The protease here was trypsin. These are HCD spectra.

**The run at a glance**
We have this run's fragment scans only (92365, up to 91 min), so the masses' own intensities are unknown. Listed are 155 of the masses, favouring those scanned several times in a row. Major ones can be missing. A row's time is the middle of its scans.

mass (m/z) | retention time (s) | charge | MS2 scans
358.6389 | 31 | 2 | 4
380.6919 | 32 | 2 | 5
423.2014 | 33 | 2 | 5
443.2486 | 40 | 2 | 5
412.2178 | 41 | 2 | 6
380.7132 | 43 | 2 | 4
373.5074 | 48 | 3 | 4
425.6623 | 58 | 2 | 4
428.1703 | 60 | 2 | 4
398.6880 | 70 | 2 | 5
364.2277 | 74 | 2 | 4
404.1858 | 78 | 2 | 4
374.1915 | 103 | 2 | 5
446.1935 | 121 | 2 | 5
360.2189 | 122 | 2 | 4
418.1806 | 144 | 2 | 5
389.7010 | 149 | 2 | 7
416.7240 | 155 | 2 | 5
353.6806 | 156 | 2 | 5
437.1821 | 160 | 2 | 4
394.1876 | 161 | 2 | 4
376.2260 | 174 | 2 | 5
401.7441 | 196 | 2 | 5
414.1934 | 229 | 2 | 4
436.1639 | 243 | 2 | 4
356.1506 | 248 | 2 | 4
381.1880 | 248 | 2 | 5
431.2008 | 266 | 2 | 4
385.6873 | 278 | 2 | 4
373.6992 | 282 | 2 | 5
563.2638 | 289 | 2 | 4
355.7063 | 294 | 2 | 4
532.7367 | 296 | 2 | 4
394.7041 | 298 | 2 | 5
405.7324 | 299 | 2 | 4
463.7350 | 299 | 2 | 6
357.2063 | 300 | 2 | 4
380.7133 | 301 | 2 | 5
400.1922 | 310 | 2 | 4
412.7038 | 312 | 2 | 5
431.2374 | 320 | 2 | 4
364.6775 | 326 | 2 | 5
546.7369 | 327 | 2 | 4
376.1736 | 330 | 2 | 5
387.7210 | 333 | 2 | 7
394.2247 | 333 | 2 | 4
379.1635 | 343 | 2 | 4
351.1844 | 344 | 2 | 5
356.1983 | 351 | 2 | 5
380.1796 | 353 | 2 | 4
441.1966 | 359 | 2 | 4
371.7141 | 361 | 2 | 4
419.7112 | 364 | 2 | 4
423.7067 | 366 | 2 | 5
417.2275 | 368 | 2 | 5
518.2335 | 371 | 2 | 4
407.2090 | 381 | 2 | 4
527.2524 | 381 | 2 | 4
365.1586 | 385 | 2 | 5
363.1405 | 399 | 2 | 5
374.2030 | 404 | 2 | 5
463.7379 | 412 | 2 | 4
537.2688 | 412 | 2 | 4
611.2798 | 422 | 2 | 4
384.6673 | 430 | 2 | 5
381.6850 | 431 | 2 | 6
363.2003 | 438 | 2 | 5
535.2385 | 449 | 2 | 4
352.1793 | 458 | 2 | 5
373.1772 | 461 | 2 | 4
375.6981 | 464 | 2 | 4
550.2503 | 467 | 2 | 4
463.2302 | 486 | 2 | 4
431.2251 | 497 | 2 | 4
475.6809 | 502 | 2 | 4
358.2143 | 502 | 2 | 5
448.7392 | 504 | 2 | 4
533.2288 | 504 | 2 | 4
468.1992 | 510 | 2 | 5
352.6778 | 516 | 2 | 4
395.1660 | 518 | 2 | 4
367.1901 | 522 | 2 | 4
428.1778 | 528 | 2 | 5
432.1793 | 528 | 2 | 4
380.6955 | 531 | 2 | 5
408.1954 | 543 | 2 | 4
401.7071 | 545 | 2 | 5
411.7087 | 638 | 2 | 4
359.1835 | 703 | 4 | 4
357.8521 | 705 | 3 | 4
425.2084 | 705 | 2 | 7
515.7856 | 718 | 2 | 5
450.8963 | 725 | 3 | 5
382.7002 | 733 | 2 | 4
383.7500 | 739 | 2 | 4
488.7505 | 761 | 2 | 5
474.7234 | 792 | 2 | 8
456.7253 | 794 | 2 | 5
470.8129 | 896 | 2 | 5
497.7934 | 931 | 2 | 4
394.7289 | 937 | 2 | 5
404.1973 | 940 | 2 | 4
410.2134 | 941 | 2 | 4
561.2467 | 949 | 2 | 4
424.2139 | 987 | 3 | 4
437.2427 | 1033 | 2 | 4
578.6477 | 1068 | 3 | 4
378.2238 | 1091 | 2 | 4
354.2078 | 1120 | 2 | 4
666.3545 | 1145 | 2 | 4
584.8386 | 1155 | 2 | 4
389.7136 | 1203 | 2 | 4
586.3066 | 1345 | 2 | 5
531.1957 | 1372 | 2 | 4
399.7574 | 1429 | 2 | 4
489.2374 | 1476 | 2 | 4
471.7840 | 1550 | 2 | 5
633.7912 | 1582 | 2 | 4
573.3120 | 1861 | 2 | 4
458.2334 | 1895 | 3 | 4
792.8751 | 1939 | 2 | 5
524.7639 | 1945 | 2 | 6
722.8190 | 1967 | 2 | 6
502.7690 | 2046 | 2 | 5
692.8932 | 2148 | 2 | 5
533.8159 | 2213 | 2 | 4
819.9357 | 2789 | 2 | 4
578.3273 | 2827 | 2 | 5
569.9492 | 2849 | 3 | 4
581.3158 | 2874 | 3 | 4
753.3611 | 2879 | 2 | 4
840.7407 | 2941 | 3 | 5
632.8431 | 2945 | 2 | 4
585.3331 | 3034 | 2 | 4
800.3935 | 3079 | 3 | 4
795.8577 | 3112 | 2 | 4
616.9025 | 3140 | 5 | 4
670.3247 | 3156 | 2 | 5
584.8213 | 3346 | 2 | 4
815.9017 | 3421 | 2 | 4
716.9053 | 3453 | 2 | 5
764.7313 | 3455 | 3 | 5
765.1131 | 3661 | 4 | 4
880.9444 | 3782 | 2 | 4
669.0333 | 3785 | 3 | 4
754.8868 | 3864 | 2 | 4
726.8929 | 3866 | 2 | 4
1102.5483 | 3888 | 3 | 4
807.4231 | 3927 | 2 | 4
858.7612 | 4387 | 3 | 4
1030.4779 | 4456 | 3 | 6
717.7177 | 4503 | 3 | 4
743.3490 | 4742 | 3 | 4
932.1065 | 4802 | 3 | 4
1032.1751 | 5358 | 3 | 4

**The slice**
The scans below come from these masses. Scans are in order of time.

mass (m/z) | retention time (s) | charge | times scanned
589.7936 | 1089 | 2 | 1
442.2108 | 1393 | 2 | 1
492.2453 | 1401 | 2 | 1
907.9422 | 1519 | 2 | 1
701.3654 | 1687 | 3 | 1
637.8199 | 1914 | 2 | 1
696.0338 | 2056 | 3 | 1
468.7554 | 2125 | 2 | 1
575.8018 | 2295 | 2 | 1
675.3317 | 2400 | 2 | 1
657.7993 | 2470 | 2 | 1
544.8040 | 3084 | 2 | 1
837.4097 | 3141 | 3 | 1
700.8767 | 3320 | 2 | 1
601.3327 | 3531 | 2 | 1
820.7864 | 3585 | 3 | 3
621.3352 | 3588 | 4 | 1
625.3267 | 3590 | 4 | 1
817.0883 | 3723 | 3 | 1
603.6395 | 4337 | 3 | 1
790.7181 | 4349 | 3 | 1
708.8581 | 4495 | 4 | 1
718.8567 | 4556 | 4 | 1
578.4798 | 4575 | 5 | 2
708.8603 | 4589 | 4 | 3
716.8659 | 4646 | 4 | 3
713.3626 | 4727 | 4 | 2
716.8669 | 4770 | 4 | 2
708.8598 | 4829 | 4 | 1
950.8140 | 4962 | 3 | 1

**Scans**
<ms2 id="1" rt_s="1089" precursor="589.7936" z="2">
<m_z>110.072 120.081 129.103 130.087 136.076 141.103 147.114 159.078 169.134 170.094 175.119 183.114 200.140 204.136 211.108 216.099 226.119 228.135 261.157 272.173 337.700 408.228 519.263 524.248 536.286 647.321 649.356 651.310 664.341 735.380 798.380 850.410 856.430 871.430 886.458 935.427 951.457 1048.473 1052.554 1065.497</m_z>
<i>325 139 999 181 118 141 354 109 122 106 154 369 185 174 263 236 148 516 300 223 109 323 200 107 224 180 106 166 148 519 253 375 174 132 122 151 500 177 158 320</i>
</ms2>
Fragment annotation: y1 at 147.114, y2 at 261.157, y3 at 408.228, y4 at 536.286, y5 at 664.341, y6 at 735.380, y7 at 850.410, y8 at 951.457, y9 at 1065.497, b2 at 228.135, y1-H2O at 129.103, y1-NH3 at 130.087, y4-NH3 at 519.263, y5-NH3 at 647.321, y9-NH3 at 1048.473, y9-H2O 2+ at 524.248, b2-NH3 at 211.108, a2 at 200.140, int NT at 216.099, immonium F at 120.081
Best candidate: INTDAQQFNK
Estimated confidence: 0.99

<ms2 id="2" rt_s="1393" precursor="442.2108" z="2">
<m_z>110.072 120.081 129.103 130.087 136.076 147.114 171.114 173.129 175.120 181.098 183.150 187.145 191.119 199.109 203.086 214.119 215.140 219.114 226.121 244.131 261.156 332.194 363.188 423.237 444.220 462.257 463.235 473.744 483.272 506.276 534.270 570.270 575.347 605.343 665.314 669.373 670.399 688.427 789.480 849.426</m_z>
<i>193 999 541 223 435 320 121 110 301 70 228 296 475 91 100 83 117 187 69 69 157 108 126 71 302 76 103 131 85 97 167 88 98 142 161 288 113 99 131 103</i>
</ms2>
Fragment annotation: y1 at 147.114, y2 at 261.156, y3 at 332.194, y4 at 463.235, y5 at 534.270, y6 at 665.314, b2 at 219.114, y1-H2O at 129.103, y1-NH3 at 130.087, y2-NH3 at 244.131, a2 at 191.119, immonium F at 120.081
Best candidate: AFMAMANK
Estimated confidence: 0.99

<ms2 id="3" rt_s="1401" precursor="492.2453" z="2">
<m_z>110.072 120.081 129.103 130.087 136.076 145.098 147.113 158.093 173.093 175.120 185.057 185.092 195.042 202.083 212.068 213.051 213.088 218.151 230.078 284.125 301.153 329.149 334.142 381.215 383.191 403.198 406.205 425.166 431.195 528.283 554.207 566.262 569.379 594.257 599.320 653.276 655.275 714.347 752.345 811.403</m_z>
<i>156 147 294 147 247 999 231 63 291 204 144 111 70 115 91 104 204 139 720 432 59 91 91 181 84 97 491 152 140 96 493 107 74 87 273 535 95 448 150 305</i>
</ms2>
Fragment annotation: y1 at 147.113, y2 at 218.151, y3 at 381.215, y4 at 528.283, y5 at 599.320, y6 at 714.347, y7 at 811.403, y7 2+ at 406.205, b2 at 173.093, y1-H2O at 129.103, y1-NH3 at 130.087, a2 at 145.098, int PD-CO at 185.092, int PD at 213.088, int APD at 284.125, int DAF at 334.142, int PDAF at 431.195, int PDAFY at 594.257, immonium F at 120.081, immonium Y at 136.076
Best candidate: TAPDAFYAK
Estimated confidence: 0.99

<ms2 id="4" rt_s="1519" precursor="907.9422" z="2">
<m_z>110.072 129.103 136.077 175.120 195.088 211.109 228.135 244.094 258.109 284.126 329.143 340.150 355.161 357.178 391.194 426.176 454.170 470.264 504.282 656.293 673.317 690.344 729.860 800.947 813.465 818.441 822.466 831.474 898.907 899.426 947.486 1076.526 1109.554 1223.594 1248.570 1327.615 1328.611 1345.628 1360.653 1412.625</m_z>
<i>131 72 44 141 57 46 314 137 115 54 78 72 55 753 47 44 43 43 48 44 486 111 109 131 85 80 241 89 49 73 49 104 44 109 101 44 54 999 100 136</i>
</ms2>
Fragment annotation: y1 at 175.120, y3 at 391.194, y4 at 504.282, y6 at 690.344, y7 at 818.441, y8 at 947.486, y9 at 1076.526, y11 at 1248.570, y12 at 1345.628, y12 2+ at 673.317, y13 2+ at 729.860, b2 at 228.135, b3 at 357.178, b4 at 470.264, y12-H2O at 1327.615, y12-NH3 at 1328.611, b2-NH3 at 211.109, b3-NH3 at 340.150, prec-NH3 2+ at 899.426, int NE at 244.094, int PGDEEK at 656.293
Best candidate: INELPGDEEKGEISER
Estimated confidence: 0.99

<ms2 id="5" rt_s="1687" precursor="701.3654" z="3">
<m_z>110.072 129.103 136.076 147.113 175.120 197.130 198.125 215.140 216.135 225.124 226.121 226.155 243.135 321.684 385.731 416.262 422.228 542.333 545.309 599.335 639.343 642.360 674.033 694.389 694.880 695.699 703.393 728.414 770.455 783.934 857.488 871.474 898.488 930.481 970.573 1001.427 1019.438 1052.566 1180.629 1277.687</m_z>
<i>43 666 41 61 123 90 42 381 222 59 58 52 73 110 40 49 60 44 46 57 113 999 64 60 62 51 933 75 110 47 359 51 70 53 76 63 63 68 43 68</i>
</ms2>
Fragment annotation: y1 at 175.120, y3 at 416.262, y4 at 545.309, y5 at 642.360, y5 2+ at 321.684, y6 at 770.455, y6 2+ at 385.731, y7 at 857.488, y8 at 970.573, y9 2+ at 542.333, y12 2+ at 728.414, y15 2+ at 930.481, b2 at 243.135, b8 at 1019.438, y13-NH3 2+ at 783.934, y15-CH4SO 2+ at 898.488, b2-H2O at 225.124, b8-H2O at 1001.427, a2 at 215.140, prec-NH3 3+ at 695.699, int SK-H2O at 198.125, int SK at 216.135, int KP at 226.155
Best candidate: EIEM[Oxidation]QKEDLLSKPEQIR
Estimated confidence: 0.99

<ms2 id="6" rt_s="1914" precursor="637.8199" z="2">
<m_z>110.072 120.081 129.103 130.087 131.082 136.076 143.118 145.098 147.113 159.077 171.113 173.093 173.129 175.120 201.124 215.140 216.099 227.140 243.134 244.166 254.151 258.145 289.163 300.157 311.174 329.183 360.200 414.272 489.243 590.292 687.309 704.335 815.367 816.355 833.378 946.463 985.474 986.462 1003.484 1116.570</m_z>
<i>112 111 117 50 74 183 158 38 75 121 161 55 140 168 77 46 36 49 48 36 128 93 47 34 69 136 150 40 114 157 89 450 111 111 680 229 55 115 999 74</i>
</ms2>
Fragment annotation: y1 at 175.120, y2 at 289.163, y3 at 360.200, y4 at 489.243, y5 at 590.292, y6 at 704.335, y7 at 833.378, y8 at 946.463, y9 at 1003.484, y10 at 1116.570, b2 at 159.077, b4 at 329.183, y6-NH3 at 687.309, y7-H2O at 815.367, y7-NH3 at 816.355, y9-H2O at 985.474, b3-H2O at 254.151, b4-H2O at 311.174, a2 at 131.082, a3 at 244.166, int IG-CO at 143.118, int IG at 171.113, int SI-CO at 173.129, int SI at 201.124, int LE-CO at 215.140, int NT at 216.099, int LE at 243.134, int SIG at 258.145, int GLE at 300.157
Best candidate: ASIGLENTEANR
Estimated confidence: 0.99

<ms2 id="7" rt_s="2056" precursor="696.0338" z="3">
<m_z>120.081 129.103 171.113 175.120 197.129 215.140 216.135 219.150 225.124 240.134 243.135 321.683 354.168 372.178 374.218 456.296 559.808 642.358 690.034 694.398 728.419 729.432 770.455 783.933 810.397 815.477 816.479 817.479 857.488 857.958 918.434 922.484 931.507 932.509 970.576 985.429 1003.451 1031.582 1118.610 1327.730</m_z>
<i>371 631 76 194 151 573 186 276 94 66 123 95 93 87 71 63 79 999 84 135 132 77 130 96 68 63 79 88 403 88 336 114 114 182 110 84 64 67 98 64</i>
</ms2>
Against scan 5, this peptide measures about 15.99 Da lighter. Recurring here: that scan's b2, y1, y5, y5 2+, y6, y7, y8 and y12 2+. Shifted by that mass, divided by the ion's charge: scan 5's b8 to 1003.451, y15 2+ to 922.484.
Fragment annotation: y1 at 175.120, y5 at 642.358, y5 2+ at 321.683, y6 at 770.455, y7 at 857.488, y8 at 970.576, y11 at 1327.730, y12 2+ at 728.419, y14 2+ at 857.958, y15 2+ at 922.484, b2 at 243.135, b3 at 372.178, b8 at 1003.451, y13-NH3 2+ at 783.933, b2-H2O at 225.124, b3-H2O at 354.168, b8-H2O at 985.429, a2 at 215.140, prec-H2O 3+ at 690.034, int SK at 216.135
Best candidate: EIEMQKEDLLSKPEQIR
Estimated confidence: 0.99

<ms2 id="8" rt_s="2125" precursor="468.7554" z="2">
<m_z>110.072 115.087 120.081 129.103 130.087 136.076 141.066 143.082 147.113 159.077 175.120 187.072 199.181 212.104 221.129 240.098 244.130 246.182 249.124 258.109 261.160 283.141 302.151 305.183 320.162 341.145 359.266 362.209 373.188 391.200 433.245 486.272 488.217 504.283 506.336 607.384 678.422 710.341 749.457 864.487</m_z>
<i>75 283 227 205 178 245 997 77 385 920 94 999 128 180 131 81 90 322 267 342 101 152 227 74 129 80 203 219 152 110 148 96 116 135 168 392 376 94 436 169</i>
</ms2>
Fragment annotation: y1 at 147.113, y3 at 305.183, y6 at 710.341, y1-H2O at 129.103, y1-NH3 at 130.087, a2 at 199.181, immonium F at 120.081
Best candidate: ILEEFTGK
Estimated confidence: 0.40
Probable second peptide in the scan: ADAATFLVK, 2+, precursor 468.26. Ions: b2 at 187.072, y2 at 246.182, b3 at 258.109, y3 at 359.266, y4 at 506.336, y5 at 607.384, y6 at 678.422, y7 at 749.457, y8 at 864.487

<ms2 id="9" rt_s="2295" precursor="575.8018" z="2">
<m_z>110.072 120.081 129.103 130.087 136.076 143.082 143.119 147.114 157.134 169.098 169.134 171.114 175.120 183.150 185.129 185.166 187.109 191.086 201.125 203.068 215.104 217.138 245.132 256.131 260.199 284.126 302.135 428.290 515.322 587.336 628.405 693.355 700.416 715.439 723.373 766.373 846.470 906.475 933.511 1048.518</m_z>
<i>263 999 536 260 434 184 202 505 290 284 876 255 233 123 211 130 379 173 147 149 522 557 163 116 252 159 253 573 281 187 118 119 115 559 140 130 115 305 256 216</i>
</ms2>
Fragment annotation: y1 at 147.114, y2 at 260.199, y8 at 906.475, b2 at 245.132, y1-H2O at 129.103, y1-NH3 at 130.087, a2 at 217.138
Best candidate: LMNSSLNMLK
Estimated confidence: 0.90

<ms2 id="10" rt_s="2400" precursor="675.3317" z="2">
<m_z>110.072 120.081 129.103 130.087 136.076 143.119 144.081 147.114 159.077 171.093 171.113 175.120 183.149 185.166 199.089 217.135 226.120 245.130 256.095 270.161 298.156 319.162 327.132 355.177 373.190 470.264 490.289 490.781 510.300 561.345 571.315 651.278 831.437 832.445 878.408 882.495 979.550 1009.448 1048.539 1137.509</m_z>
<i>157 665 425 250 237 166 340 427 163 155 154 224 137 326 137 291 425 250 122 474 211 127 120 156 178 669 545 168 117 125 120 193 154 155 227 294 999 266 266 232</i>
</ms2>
Fragment annotation: y1 at 175.120, y5 at 651.278, y7 at 878.408, y8 at 1009.448, y9 at 1137.509, a2 at 185.166
Best candidate: VIQMNIEESMR
Estimated confidence: 0.90

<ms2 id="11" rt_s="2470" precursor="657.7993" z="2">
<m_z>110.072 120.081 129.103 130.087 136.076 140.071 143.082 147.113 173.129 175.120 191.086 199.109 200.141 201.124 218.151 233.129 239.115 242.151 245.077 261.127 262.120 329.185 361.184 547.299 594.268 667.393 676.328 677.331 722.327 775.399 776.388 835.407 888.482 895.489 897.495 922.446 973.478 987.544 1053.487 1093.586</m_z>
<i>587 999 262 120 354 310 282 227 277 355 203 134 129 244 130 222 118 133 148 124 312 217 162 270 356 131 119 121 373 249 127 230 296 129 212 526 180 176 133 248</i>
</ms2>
Fragment annotation: y1 at 175.120, y6 at 594.268, y7 at 722.327, y8 at 835.407, y9 at 922.446, y10 at 1053.487, b3 at 262.120, immonium F at 120.081
Best candidate: GGFMSLQSMGSGR
Estimated confidence: 0.99
Probable second peptide in the scan: SIQVIVVTDGER, 2+, precursor 658.36. Ions: b2 at 201.124, b3 at 329.185, y3 at 361.184, y6 at 676.328, y7 at 775.399, y8 at 888.482, y9 at 987.544

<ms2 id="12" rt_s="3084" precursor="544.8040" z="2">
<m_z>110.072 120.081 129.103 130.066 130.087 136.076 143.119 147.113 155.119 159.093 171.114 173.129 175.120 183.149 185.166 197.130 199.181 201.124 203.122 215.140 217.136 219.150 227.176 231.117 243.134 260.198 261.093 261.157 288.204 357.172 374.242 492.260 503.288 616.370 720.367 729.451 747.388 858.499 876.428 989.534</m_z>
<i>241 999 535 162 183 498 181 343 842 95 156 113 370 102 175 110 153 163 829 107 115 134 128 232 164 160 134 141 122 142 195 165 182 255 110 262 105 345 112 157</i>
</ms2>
Fragment annotation: y1 at 147.113, y2 at 260.198, y3 at 374.242, y4 at 503.288, y5 at 616.370, y6 at 729.451, y7 at 858.499, y8 at 989.534, b2 at 231.117, y1-H2O at 129.103, y1-NH3 at 130.087, a2 at 203.122
Best candidate: VMELLENLK
Estimated confidence: 0.99

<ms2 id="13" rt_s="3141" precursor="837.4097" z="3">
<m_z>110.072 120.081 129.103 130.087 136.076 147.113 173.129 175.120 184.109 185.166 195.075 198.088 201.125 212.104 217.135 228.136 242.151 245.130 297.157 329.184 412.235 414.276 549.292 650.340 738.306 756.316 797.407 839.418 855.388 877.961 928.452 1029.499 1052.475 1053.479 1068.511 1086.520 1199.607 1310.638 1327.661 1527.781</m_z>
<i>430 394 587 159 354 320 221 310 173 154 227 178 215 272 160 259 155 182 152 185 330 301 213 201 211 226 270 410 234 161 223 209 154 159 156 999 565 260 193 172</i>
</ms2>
Fragment annotation: y1 at 147.113, y3 at 412.235, y4 at 549.292, y5 at 650.340, y6 at 797.407, y7 at 928.452, y8 at 1029.499, y9 at 1086.520, y10 at 1199.607, y11 at 1327.661, y13 at 1527.781, y15 2+ at 877.961, b2 at 212.104, b8 at 756.316, b9 at 855.388, y1-H2O at 129.103, y1-NH3 at 130.087, y9-H2O at 1068.511, y11-NH3 at 1310.638, b2-NH3 at 195.075, b8-H2O at 738.306, b11-H2O at 1052.475, a2 at 184.109, int SI-CO at 173.129, int SI at 201.125, int VQ at 228.136, int LQ at 242.151, int QSL at 329.184, immonium H at 110.072, immonium F at 120.081, b11-H2O iso1 at 1053.479
Best candidate: NPDDGGSIVQSLQIGTMFTHHQK
Estimated confidence: 0.99

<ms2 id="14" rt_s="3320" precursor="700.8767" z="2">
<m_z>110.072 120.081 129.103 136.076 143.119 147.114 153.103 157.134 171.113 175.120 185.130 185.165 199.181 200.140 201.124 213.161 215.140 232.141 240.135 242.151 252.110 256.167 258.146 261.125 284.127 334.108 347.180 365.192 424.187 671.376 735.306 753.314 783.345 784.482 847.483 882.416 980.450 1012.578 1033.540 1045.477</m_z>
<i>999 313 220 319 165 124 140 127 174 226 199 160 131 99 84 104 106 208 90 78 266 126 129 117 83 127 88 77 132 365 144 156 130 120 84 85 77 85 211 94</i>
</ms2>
Fragment annotation: y1 at 147.114, y6 at 671.376, y9 at 1012.578, b2 at 171.113, b3 at 258.146, y1-H2O at 129.103, b2-H2O at 153.103, b3-H2O at 240.135, a2 at 143.119
Best candidate: VASMDIIPDALQK
Estimated confidence: 0.90

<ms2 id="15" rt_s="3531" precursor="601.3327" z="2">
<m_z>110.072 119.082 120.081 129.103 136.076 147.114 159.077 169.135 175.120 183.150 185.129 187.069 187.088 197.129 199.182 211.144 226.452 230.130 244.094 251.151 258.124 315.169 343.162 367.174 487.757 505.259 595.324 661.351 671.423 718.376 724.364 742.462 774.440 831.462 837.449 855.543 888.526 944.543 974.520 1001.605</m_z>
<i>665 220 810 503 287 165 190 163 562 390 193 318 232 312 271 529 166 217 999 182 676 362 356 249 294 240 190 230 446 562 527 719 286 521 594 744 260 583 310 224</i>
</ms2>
Fragment annotation: y1 at 175.120, y6 at 718.376, y7 at 831.462, y8 at 944.543, b2 at 258.124, a2 at 230.130
Best candidate: AWLISEDLVR
Estimated confidence: 0.90

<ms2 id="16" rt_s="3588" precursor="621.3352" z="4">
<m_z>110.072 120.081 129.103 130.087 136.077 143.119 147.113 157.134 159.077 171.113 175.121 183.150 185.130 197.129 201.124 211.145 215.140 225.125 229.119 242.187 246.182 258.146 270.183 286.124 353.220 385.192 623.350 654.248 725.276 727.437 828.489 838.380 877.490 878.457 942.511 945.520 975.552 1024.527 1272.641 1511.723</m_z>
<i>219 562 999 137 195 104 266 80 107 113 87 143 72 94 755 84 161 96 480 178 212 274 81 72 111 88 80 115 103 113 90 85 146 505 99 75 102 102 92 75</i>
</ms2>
Fragment annotation: y1 at 147.113, y2 at 246.182, y10 at 1024.527, y12 at 1272.641, y17 2+ at 878.457, b2 at 229.119, b7 at 727.437, b19 2+ at 942.511, y1-H2O at 129.103, y1-NH3 at 130.087, a2 at 201.124, int GL-CO at 143.119, int TG at 159.077, int GL at 171.113, int LT-H2O at 197.129, int LT at 215.140, int IK at 242.187, int TGV at 258.146, int GVI at 270.183, int PGM at 286.124, int PGMV at 385.192, immonium F at 120.081
Best candidate: VETGVIKPGMVVTFGPTGLTTEVK, carrying a sodium ion in place of a proton (+21.982 Da) at an undetermined site
Estimated confidence: 0.20
Next best: VETGVLKPGMVVTFGPTGLTTEVK with a sodium ion in place of a proton (+21.982 Da); the site is not settled - 0.20
I/L variants: identical fragment masses.

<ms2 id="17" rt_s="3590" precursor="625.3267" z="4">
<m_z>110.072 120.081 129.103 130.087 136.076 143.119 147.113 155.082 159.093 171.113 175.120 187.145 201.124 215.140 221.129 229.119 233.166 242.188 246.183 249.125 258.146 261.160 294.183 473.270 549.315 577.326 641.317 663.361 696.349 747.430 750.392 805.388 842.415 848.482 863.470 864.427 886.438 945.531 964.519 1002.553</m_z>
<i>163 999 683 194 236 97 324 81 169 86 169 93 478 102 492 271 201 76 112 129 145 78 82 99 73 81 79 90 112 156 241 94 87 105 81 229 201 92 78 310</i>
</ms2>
Fragment annotation: none
Best candidate: unassigned

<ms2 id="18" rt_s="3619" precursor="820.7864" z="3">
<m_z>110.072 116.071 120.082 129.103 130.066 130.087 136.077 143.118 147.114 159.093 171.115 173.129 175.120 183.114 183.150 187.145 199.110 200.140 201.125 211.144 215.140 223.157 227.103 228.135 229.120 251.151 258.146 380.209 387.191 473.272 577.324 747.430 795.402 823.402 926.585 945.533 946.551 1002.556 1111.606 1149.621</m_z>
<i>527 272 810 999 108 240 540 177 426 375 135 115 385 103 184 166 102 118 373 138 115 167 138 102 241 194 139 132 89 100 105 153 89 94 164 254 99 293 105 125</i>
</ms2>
Fragment annotation: y1 at 147.114, y5 at 577.324, y7 at 747.430, y9 at 945.533, y9 2+ at 473.272, y10 at 1002.556, y11 at 1149.621, b2 at 229.120, b4 at 387.191, y1-H2O at 129.103, y1-NH3 at 130.087, a2 at 201.125, int TGV at 258.146, immonium F at 120.082
Best candidate: VETGVIKPGMVVTFGPTGLTTEVK
Estimated confidence: 0.45
Next best: VETGVLKPGMVVTFGPTGLTTEVK - 0.45
I/L variants: identical fragment masses.

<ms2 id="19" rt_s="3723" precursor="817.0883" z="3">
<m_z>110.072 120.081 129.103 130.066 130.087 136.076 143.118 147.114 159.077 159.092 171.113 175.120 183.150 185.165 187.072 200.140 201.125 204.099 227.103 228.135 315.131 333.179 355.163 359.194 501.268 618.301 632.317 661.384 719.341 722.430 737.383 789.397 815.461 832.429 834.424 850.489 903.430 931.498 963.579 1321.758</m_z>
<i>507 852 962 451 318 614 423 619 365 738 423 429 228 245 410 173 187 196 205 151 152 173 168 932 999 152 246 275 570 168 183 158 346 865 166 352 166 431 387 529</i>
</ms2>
Fragment annotation: y1 at 147.114, y3 at 333.179, y5 at 501.268, y6 at 632.317, y7 at 719.341, y8 at 832.429, y9 at 931.498, b2 at 171.113, y1-H2O at 129.103, y1-NH3 at 130.087, y2-NH3 2+ at 130.066, a2 at 143.118, int TG at 159.077, int GE at 187.072, int IN-CO at 200.140, int IS at 201.125, int IN at 228.135, int PAGE at 355.163, immonium H at 110.072, immonium W at 159.092
Best candidate: VATGPINHLDSWNLVISMPAGEK
Estimated confidence: 0.90

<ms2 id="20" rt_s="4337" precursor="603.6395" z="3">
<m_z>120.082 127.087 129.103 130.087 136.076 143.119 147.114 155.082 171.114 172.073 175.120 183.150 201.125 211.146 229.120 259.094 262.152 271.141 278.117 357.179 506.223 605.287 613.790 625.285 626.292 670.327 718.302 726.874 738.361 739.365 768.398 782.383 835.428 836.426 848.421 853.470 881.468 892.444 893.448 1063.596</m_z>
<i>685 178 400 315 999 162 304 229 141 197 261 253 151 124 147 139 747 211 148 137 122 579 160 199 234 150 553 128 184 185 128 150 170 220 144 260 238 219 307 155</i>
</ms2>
Fragment annotation: none
Best candidate: no peptide assigned

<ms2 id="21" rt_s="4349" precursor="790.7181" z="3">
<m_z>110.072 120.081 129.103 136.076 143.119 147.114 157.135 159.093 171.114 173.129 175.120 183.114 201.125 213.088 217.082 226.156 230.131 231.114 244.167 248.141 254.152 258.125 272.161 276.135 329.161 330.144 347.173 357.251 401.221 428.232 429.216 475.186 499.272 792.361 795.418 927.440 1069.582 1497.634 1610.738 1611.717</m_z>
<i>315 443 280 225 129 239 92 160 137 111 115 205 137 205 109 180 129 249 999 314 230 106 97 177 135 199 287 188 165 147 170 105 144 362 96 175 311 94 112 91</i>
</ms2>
Fragment annotation: y1 at 147.114, y2 at 244.167, y3 at 357.251, y15 2+ at 927.440, b2 at 276.135, b3 at 347.173, y1-H2O at 129.103, y2-H2O at 226.156, b2-H2O at 258.125, b3-H2O at 329.161, b3-NH3 at 330.144, b4-H2O at 428.232, b4-NH3 at 429.216, b5-H2O at 499.272, a2 at 248.141, int AV-CO at 143.119, int AV at 171.114, int PD at 213.088, int PDFD at 475.186, immonium H at 110.072, immonium F at 120.081, immonium W at 159.093
Best candidate: QFAVAPDFDENDVEHWLLPK
Estimated confidence: 0.90

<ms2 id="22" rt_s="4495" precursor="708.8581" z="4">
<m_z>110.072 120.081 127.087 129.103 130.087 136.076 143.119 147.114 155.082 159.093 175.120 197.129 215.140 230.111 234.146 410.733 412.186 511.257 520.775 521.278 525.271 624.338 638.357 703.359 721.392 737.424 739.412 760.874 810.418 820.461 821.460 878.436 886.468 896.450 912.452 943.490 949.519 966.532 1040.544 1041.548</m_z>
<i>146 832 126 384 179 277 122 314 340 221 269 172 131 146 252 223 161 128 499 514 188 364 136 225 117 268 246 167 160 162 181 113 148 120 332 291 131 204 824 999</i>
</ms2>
Fragment annotation: y1 at 175.120, y11 2+ at 703.359, y12 2+ at 760.874, y15 2+ at 912.452, b8 at 896.450, b8-H2O at 878.436, b10-NH3 2+ at 525.271, a2 at 215.140, immonium F at 120.081
Best candidate: LEGERDIT[Dehydrated]LGFVDLLRDDFVEQDR
Estimated confidence: 0.15
Next best: LEGERD[Dehydrated]ITLGFVDLLRDDFVEQDR - 0.10; LE[Dehydrated]GERDITLGFVDLLRDDFVEQDR - 0.05; LEGE[Dehydrated]RDITLGFVDLLRDDFVEQDR - 0.05
The peaks do not settle the modification site.

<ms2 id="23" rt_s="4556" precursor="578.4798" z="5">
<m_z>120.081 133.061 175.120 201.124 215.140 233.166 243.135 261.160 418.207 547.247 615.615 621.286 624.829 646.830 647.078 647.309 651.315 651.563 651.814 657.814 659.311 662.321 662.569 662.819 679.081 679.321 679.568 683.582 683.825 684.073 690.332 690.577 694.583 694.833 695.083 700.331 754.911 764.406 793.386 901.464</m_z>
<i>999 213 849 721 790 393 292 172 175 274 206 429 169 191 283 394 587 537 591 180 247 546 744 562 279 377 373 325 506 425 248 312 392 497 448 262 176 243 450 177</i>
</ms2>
Fragment annotation: y1 at 175.120, y3 at 418.207, y4 at 547.247, y6 at 793.386, y15 3+ at 621.286, b2 at 243.135, b6 at 700.331, a2 at 215.140, immonium F at 120.081
Best candidate: LEGERDITLGFVDLLRDDFVEQDR with a calcium ion in place of two protons (+37.947 Da); the site is not settled
Estimated confidence: 0.40

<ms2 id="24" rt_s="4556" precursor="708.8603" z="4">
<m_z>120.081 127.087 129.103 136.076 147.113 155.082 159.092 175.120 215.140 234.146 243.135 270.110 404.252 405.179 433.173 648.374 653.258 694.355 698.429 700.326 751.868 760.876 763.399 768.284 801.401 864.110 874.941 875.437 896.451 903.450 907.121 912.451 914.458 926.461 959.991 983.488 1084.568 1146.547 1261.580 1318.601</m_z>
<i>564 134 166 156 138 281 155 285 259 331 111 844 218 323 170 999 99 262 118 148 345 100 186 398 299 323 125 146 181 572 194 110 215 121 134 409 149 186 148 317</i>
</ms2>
Fragment annotation: y1 at 175.120, y11 2+ at 694.355, y12 2+ at 751.868, y13 2+ at 801.401, y14 2+ at 874.941, y15 2+ at 903.450, y16 2+ at 959.991, y22 3+ at 864.110, y23 3+ at 907.121, b2 at 243.135, b6 at 700.326, b8 at 914.458, b10 at 1084.568, b8-H2O at 896.451, a2 at 215.140, immonium F at 120.081, y14 2+ iso1 at 875.437
Best candidate: LEGERDITLGFVDLLRD[Dehydrated]DFVEQDR
Estimated confidence: 0.10
Next best: LEGERDITLGFVDLLRDDFVEQD[Dehydrated]R - 0.10; LEGERDITLGFVDLLRDD[Dehydrated]FVEQDR - 0.10; LEGERDITLGFVDLLRDDFVE[Dehydrated]QDR - 0.05
The peaks do not settle the modification site.

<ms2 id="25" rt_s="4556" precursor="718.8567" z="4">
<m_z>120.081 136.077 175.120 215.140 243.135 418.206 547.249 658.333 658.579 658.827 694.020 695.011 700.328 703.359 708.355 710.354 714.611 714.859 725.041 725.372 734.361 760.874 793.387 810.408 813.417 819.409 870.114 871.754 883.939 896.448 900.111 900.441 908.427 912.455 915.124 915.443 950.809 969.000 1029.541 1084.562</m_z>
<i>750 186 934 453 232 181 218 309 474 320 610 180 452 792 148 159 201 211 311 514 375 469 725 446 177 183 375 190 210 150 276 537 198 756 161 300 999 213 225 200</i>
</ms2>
Fragment annotation: none
Best candidate: no confident match

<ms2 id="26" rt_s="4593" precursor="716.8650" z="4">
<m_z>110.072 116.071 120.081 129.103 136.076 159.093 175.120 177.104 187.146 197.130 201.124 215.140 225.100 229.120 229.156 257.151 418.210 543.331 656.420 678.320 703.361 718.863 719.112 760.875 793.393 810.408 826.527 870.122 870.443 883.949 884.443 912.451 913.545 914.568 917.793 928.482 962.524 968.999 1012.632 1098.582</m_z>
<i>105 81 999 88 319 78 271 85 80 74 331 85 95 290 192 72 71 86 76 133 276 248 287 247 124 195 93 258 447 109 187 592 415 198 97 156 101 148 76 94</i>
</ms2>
Fragment annotation: y1 at 175.120, y3 at 418.210, y6 at 793.393, y11 2+ at 703.361, y12 2+ at 760.875, y13 2+ at 810.408, y14 2+ at 883.949, y15 2+ at 912.451, y16 2+ at 968.999, y22 3+ at 870.122, y23 3+ at 917.793, b2 at 257.151, b8 at 928.482, b10 at 1098.582, a2 at 229.156, int IT-CO at 187.146, int IT-H2O at 197.130, int DI-CO at 201.124, int IT at 215.140, int DI at 229.120, immonium F at 120.081, y14 2+ iso1 at 884.443
Best candidate: LE[Methyl]GERDITLGFVDLLRDDFVEQDR
Estimated confidence: 0.35

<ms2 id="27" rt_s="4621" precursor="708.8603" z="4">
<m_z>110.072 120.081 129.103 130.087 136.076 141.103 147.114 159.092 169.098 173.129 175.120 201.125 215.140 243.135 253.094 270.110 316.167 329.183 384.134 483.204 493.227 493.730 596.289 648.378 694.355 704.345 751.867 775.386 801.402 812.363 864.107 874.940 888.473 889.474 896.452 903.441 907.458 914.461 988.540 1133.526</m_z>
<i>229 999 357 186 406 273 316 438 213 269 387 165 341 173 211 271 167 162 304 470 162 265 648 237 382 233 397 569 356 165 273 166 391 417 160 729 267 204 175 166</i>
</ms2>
Fragment annotation: y1 at 175.120, y11 2+ at 694.355, y12 2+ at 751.867, y13 2+ at 801.402, y14 2+ at 874.940, y15 2+ at 903.441, y22 3+ at 864.107, b2 at 243.135, b8 at 914.461, b8-H2O at 896.452, a2 at 215.140, immonium F at 120.081
Best candidate: LEGERDITLGFVDLLRDDFVEQD[Dehydrated]R
Estimated confidence: 0.20
Next best: LEGERDITLGFVDLLRDDFVE[Dehydrated]QDR - 0.10
The peaks do not settle the modification site.

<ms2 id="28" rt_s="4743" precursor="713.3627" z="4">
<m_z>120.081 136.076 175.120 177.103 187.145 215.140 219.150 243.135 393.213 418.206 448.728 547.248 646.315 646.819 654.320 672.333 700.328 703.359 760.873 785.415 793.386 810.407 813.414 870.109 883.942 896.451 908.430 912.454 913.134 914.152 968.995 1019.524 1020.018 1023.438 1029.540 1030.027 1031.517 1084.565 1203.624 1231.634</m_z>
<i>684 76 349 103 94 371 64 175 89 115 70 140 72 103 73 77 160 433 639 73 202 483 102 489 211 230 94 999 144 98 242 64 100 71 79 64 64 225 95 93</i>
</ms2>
Fragment annotation: y1 at 175.120, y3 at 418.206, y4 at 547.248, y5 at 646.315, y6 at 793.386, y8 at 1023.438, y10 2+ at 646.819, y11 2+ at 703.359, y12 2+ at 760.873, y13 2+ at 810.407, y14 2+ at 883.942, y15 2+ at 912.454, y16 2+ at 968.995, y17 2+ at 1019.524, y22 3+ at 870.109, b2 at 243.135, b6 at 700.328, b7 at 813.414, b10 at 1084.565, b11 at 1231.634, b18 2+ at 1029.540, b8-H2O at 896.451, b8-H2O 2+ at 448.728, a2 at 215.140, a6 at 672.333, a7 at 785.415, immonium F at 120.081, y17 2+ iso1 at 1020.018
Best candidate: LEGERDITLGFVDLLRDDFVEQDR
Estimated confidence: 0.99

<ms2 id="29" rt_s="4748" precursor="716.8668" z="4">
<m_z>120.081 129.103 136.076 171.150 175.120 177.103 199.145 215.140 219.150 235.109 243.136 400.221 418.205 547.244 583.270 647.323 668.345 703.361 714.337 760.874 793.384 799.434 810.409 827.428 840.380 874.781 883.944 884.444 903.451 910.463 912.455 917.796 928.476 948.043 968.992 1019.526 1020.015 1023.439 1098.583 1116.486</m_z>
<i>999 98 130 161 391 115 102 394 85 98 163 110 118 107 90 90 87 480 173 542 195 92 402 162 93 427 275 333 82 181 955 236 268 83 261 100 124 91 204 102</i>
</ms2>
Fragment annotation: y1 at 175.120, y3 at 418.205, y4 at 547.244, y6 at 793.384, y8 at 1023.439, y11 2+ at 703.361, y12 2+ at 760.874, y13 2+ at 810.409, y14 2+ at 883.944, y15 2+ at 912.455, y16 2+ at 968.992, y17 2+ at 1019.526, y22 3+ at 874.781, y23 3+ at 917.796, b2 at 243.136, b6 at 714.337, b7 at 827.428, b8 at 928.476, b10 at 1098.583, y15-H2O 2+ at 903.451, b8-H2O at 910.463, a2 at 215.140, a7 at 799.434, immonium F at 120.081, y14 2+ iso1 at 884.444
Best candidate: LEGERD[Methyl]ITLGFVDLLRDDFVEQDR
Estimated confidence: 0.45
Next best: LEGE[Methyl]RDITLGFVDLLRDDFVEQDR - 0.25; LEGER[Methyl]DITLGFVDLLRDDFVEQDR - 0.15
The peaks do not settle the modification site.

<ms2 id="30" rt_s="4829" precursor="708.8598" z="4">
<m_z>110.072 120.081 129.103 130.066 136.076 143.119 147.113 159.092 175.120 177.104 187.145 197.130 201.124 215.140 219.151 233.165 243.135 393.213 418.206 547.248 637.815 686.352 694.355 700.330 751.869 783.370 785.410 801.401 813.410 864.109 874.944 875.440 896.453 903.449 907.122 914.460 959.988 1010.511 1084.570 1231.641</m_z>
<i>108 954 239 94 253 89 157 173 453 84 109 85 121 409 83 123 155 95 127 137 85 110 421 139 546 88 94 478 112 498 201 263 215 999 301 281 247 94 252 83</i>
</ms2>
Fragment annotation: y1 at 175.120, y3 at 418.206, y4 at 547.248, y10 2+ at 637.815, y11 2+ at 694.355, y12 2+ at 751.869, y13 2+ at 801.401, y14 2+ at 874.944, y15 2+ at 903.449, y16 2+ at 959.988, y17 2+ at 1010.511, y22 3+ at 864.109, y23 3+ at 907.122, b2 at 243.135, b6 at 700.330, b7 at 813.410, b8 at 914.460, b10 at 1084.570, b11 at 1231.641, b8-H2O at 896.453, a2 at 215.140, immonium F at 120.081, y14 2+ iso1 at 875.440
Best candidate: LEGERDITLGFVDLLRDD[Dehydrated]FVEQDR
Estimated confidence: 0.40
Next best: LEGERDITLGFVDLLRD[Dehydrated]DFVEQDR - 0.40
The peaks do not settle the modification site.

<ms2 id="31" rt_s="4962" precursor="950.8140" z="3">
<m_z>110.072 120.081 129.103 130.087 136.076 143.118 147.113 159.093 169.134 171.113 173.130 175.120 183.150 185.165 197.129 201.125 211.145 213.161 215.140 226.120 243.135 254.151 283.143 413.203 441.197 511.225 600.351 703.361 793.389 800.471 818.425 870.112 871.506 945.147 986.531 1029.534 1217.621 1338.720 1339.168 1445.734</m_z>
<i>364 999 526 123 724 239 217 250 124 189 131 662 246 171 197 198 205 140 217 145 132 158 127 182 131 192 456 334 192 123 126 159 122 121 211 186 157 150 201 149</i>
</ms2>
Same neutral mass as scan 28, in a different charge state, but 4 min later. Shared peaks include that scan's b2, b18 2+, y1, y6, y11 2+ and y22 3+.
Fragment annotation: y1 at 175.120, y6 at 793.389, y11 2+ at 703.361, y22 3+ at 870.112, b2 at 243.135, b13 at 1445.734, b18 2+ at 1029.534, a2 at 215.140, prec-NH3 3+ at 945.147, immonium F at 120.081
Best candidate: LEGERDITLGFVDLLRDDFVEQDR
Estimated confidence: 0.60

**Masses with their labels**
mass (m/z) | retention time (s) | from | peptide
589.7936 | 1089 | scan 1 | INTDAQQFNK
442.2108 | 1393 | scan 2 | AFMAMANK
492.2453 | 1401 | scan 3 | TAPDAFYAK
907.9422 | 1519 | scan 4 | INELPGDEEKGEISER
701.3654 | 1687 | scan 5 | EIEM[Oxidation]QKEDLLSKPEQIR
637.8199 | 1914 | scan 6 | ASIGLENTEANR
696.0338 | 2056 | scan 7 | EIEMQKEDLLSKPEQIR
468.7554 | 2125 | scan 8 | ILEEFTGK (only a guess)
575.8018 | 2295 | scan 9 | LMNSSLNMLK
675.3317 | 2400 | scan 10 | VIQMNIEESMR
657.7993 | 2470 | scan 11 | GGFMSLQSMGSGR
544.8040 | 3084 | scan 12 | VMELLENLK
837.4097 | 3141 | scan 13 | NPDDGGSIVQSLQIGTMFTHHQK
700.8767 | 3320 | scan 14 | VASMDIIPDALQK
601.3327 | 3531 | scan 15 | AWLISEDLVR
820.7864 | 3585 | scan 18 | VETGVIKPGMVVTFGPTGLTTEVK (I or L uncertain)
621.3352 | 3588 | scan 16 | VETGVIKPGMVVTFGPTGLTTEVK and a sodium ion in place of a proton (+21.982 Da), position not fixed by the fragments (only a guess)
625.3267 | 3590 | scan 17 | unassigned
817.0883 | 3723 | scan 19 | VATGPINHLDSWNLVISMPAGEK
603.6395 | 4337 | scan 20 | unassigned
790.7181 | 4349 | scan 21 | QFAVAPDFDENDVEHWLLPK
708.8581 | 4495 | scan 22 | LEGERDIT[Dehydrated]LGFVDLLRDDFVEQDR (only a guess)
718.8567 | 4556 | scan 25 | unassigned
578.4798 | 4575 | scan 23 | LEGERDITLGFVDLLRDDFVEQDR plus a calcium ion in place of two protons (+37.947 Da), site not determined (only a guess)
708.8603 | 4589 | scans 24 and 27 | LEGERDITLGFVDLLRDDFVEQD[Dehydrated]R (only a guess)
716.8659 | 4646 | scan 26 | LE[Methyl]GERDITLGFVDLLRDDFVEQDR (only a guess)
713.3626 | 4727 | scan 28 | LEGERDITLGFVDLLRDDFVEQDR
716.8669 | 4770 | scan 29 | LEGERD[Methyl]ITLGFVDLLRDDFVEQDR (site uncertain)
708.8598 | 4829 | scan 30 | LEGERDITLGFVDLLRDD[Dehydrated]FVEQDR (site uncertain)
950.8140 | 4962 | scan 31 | LEGERDITLGFVDLLRDDFVEQDR (uncertain)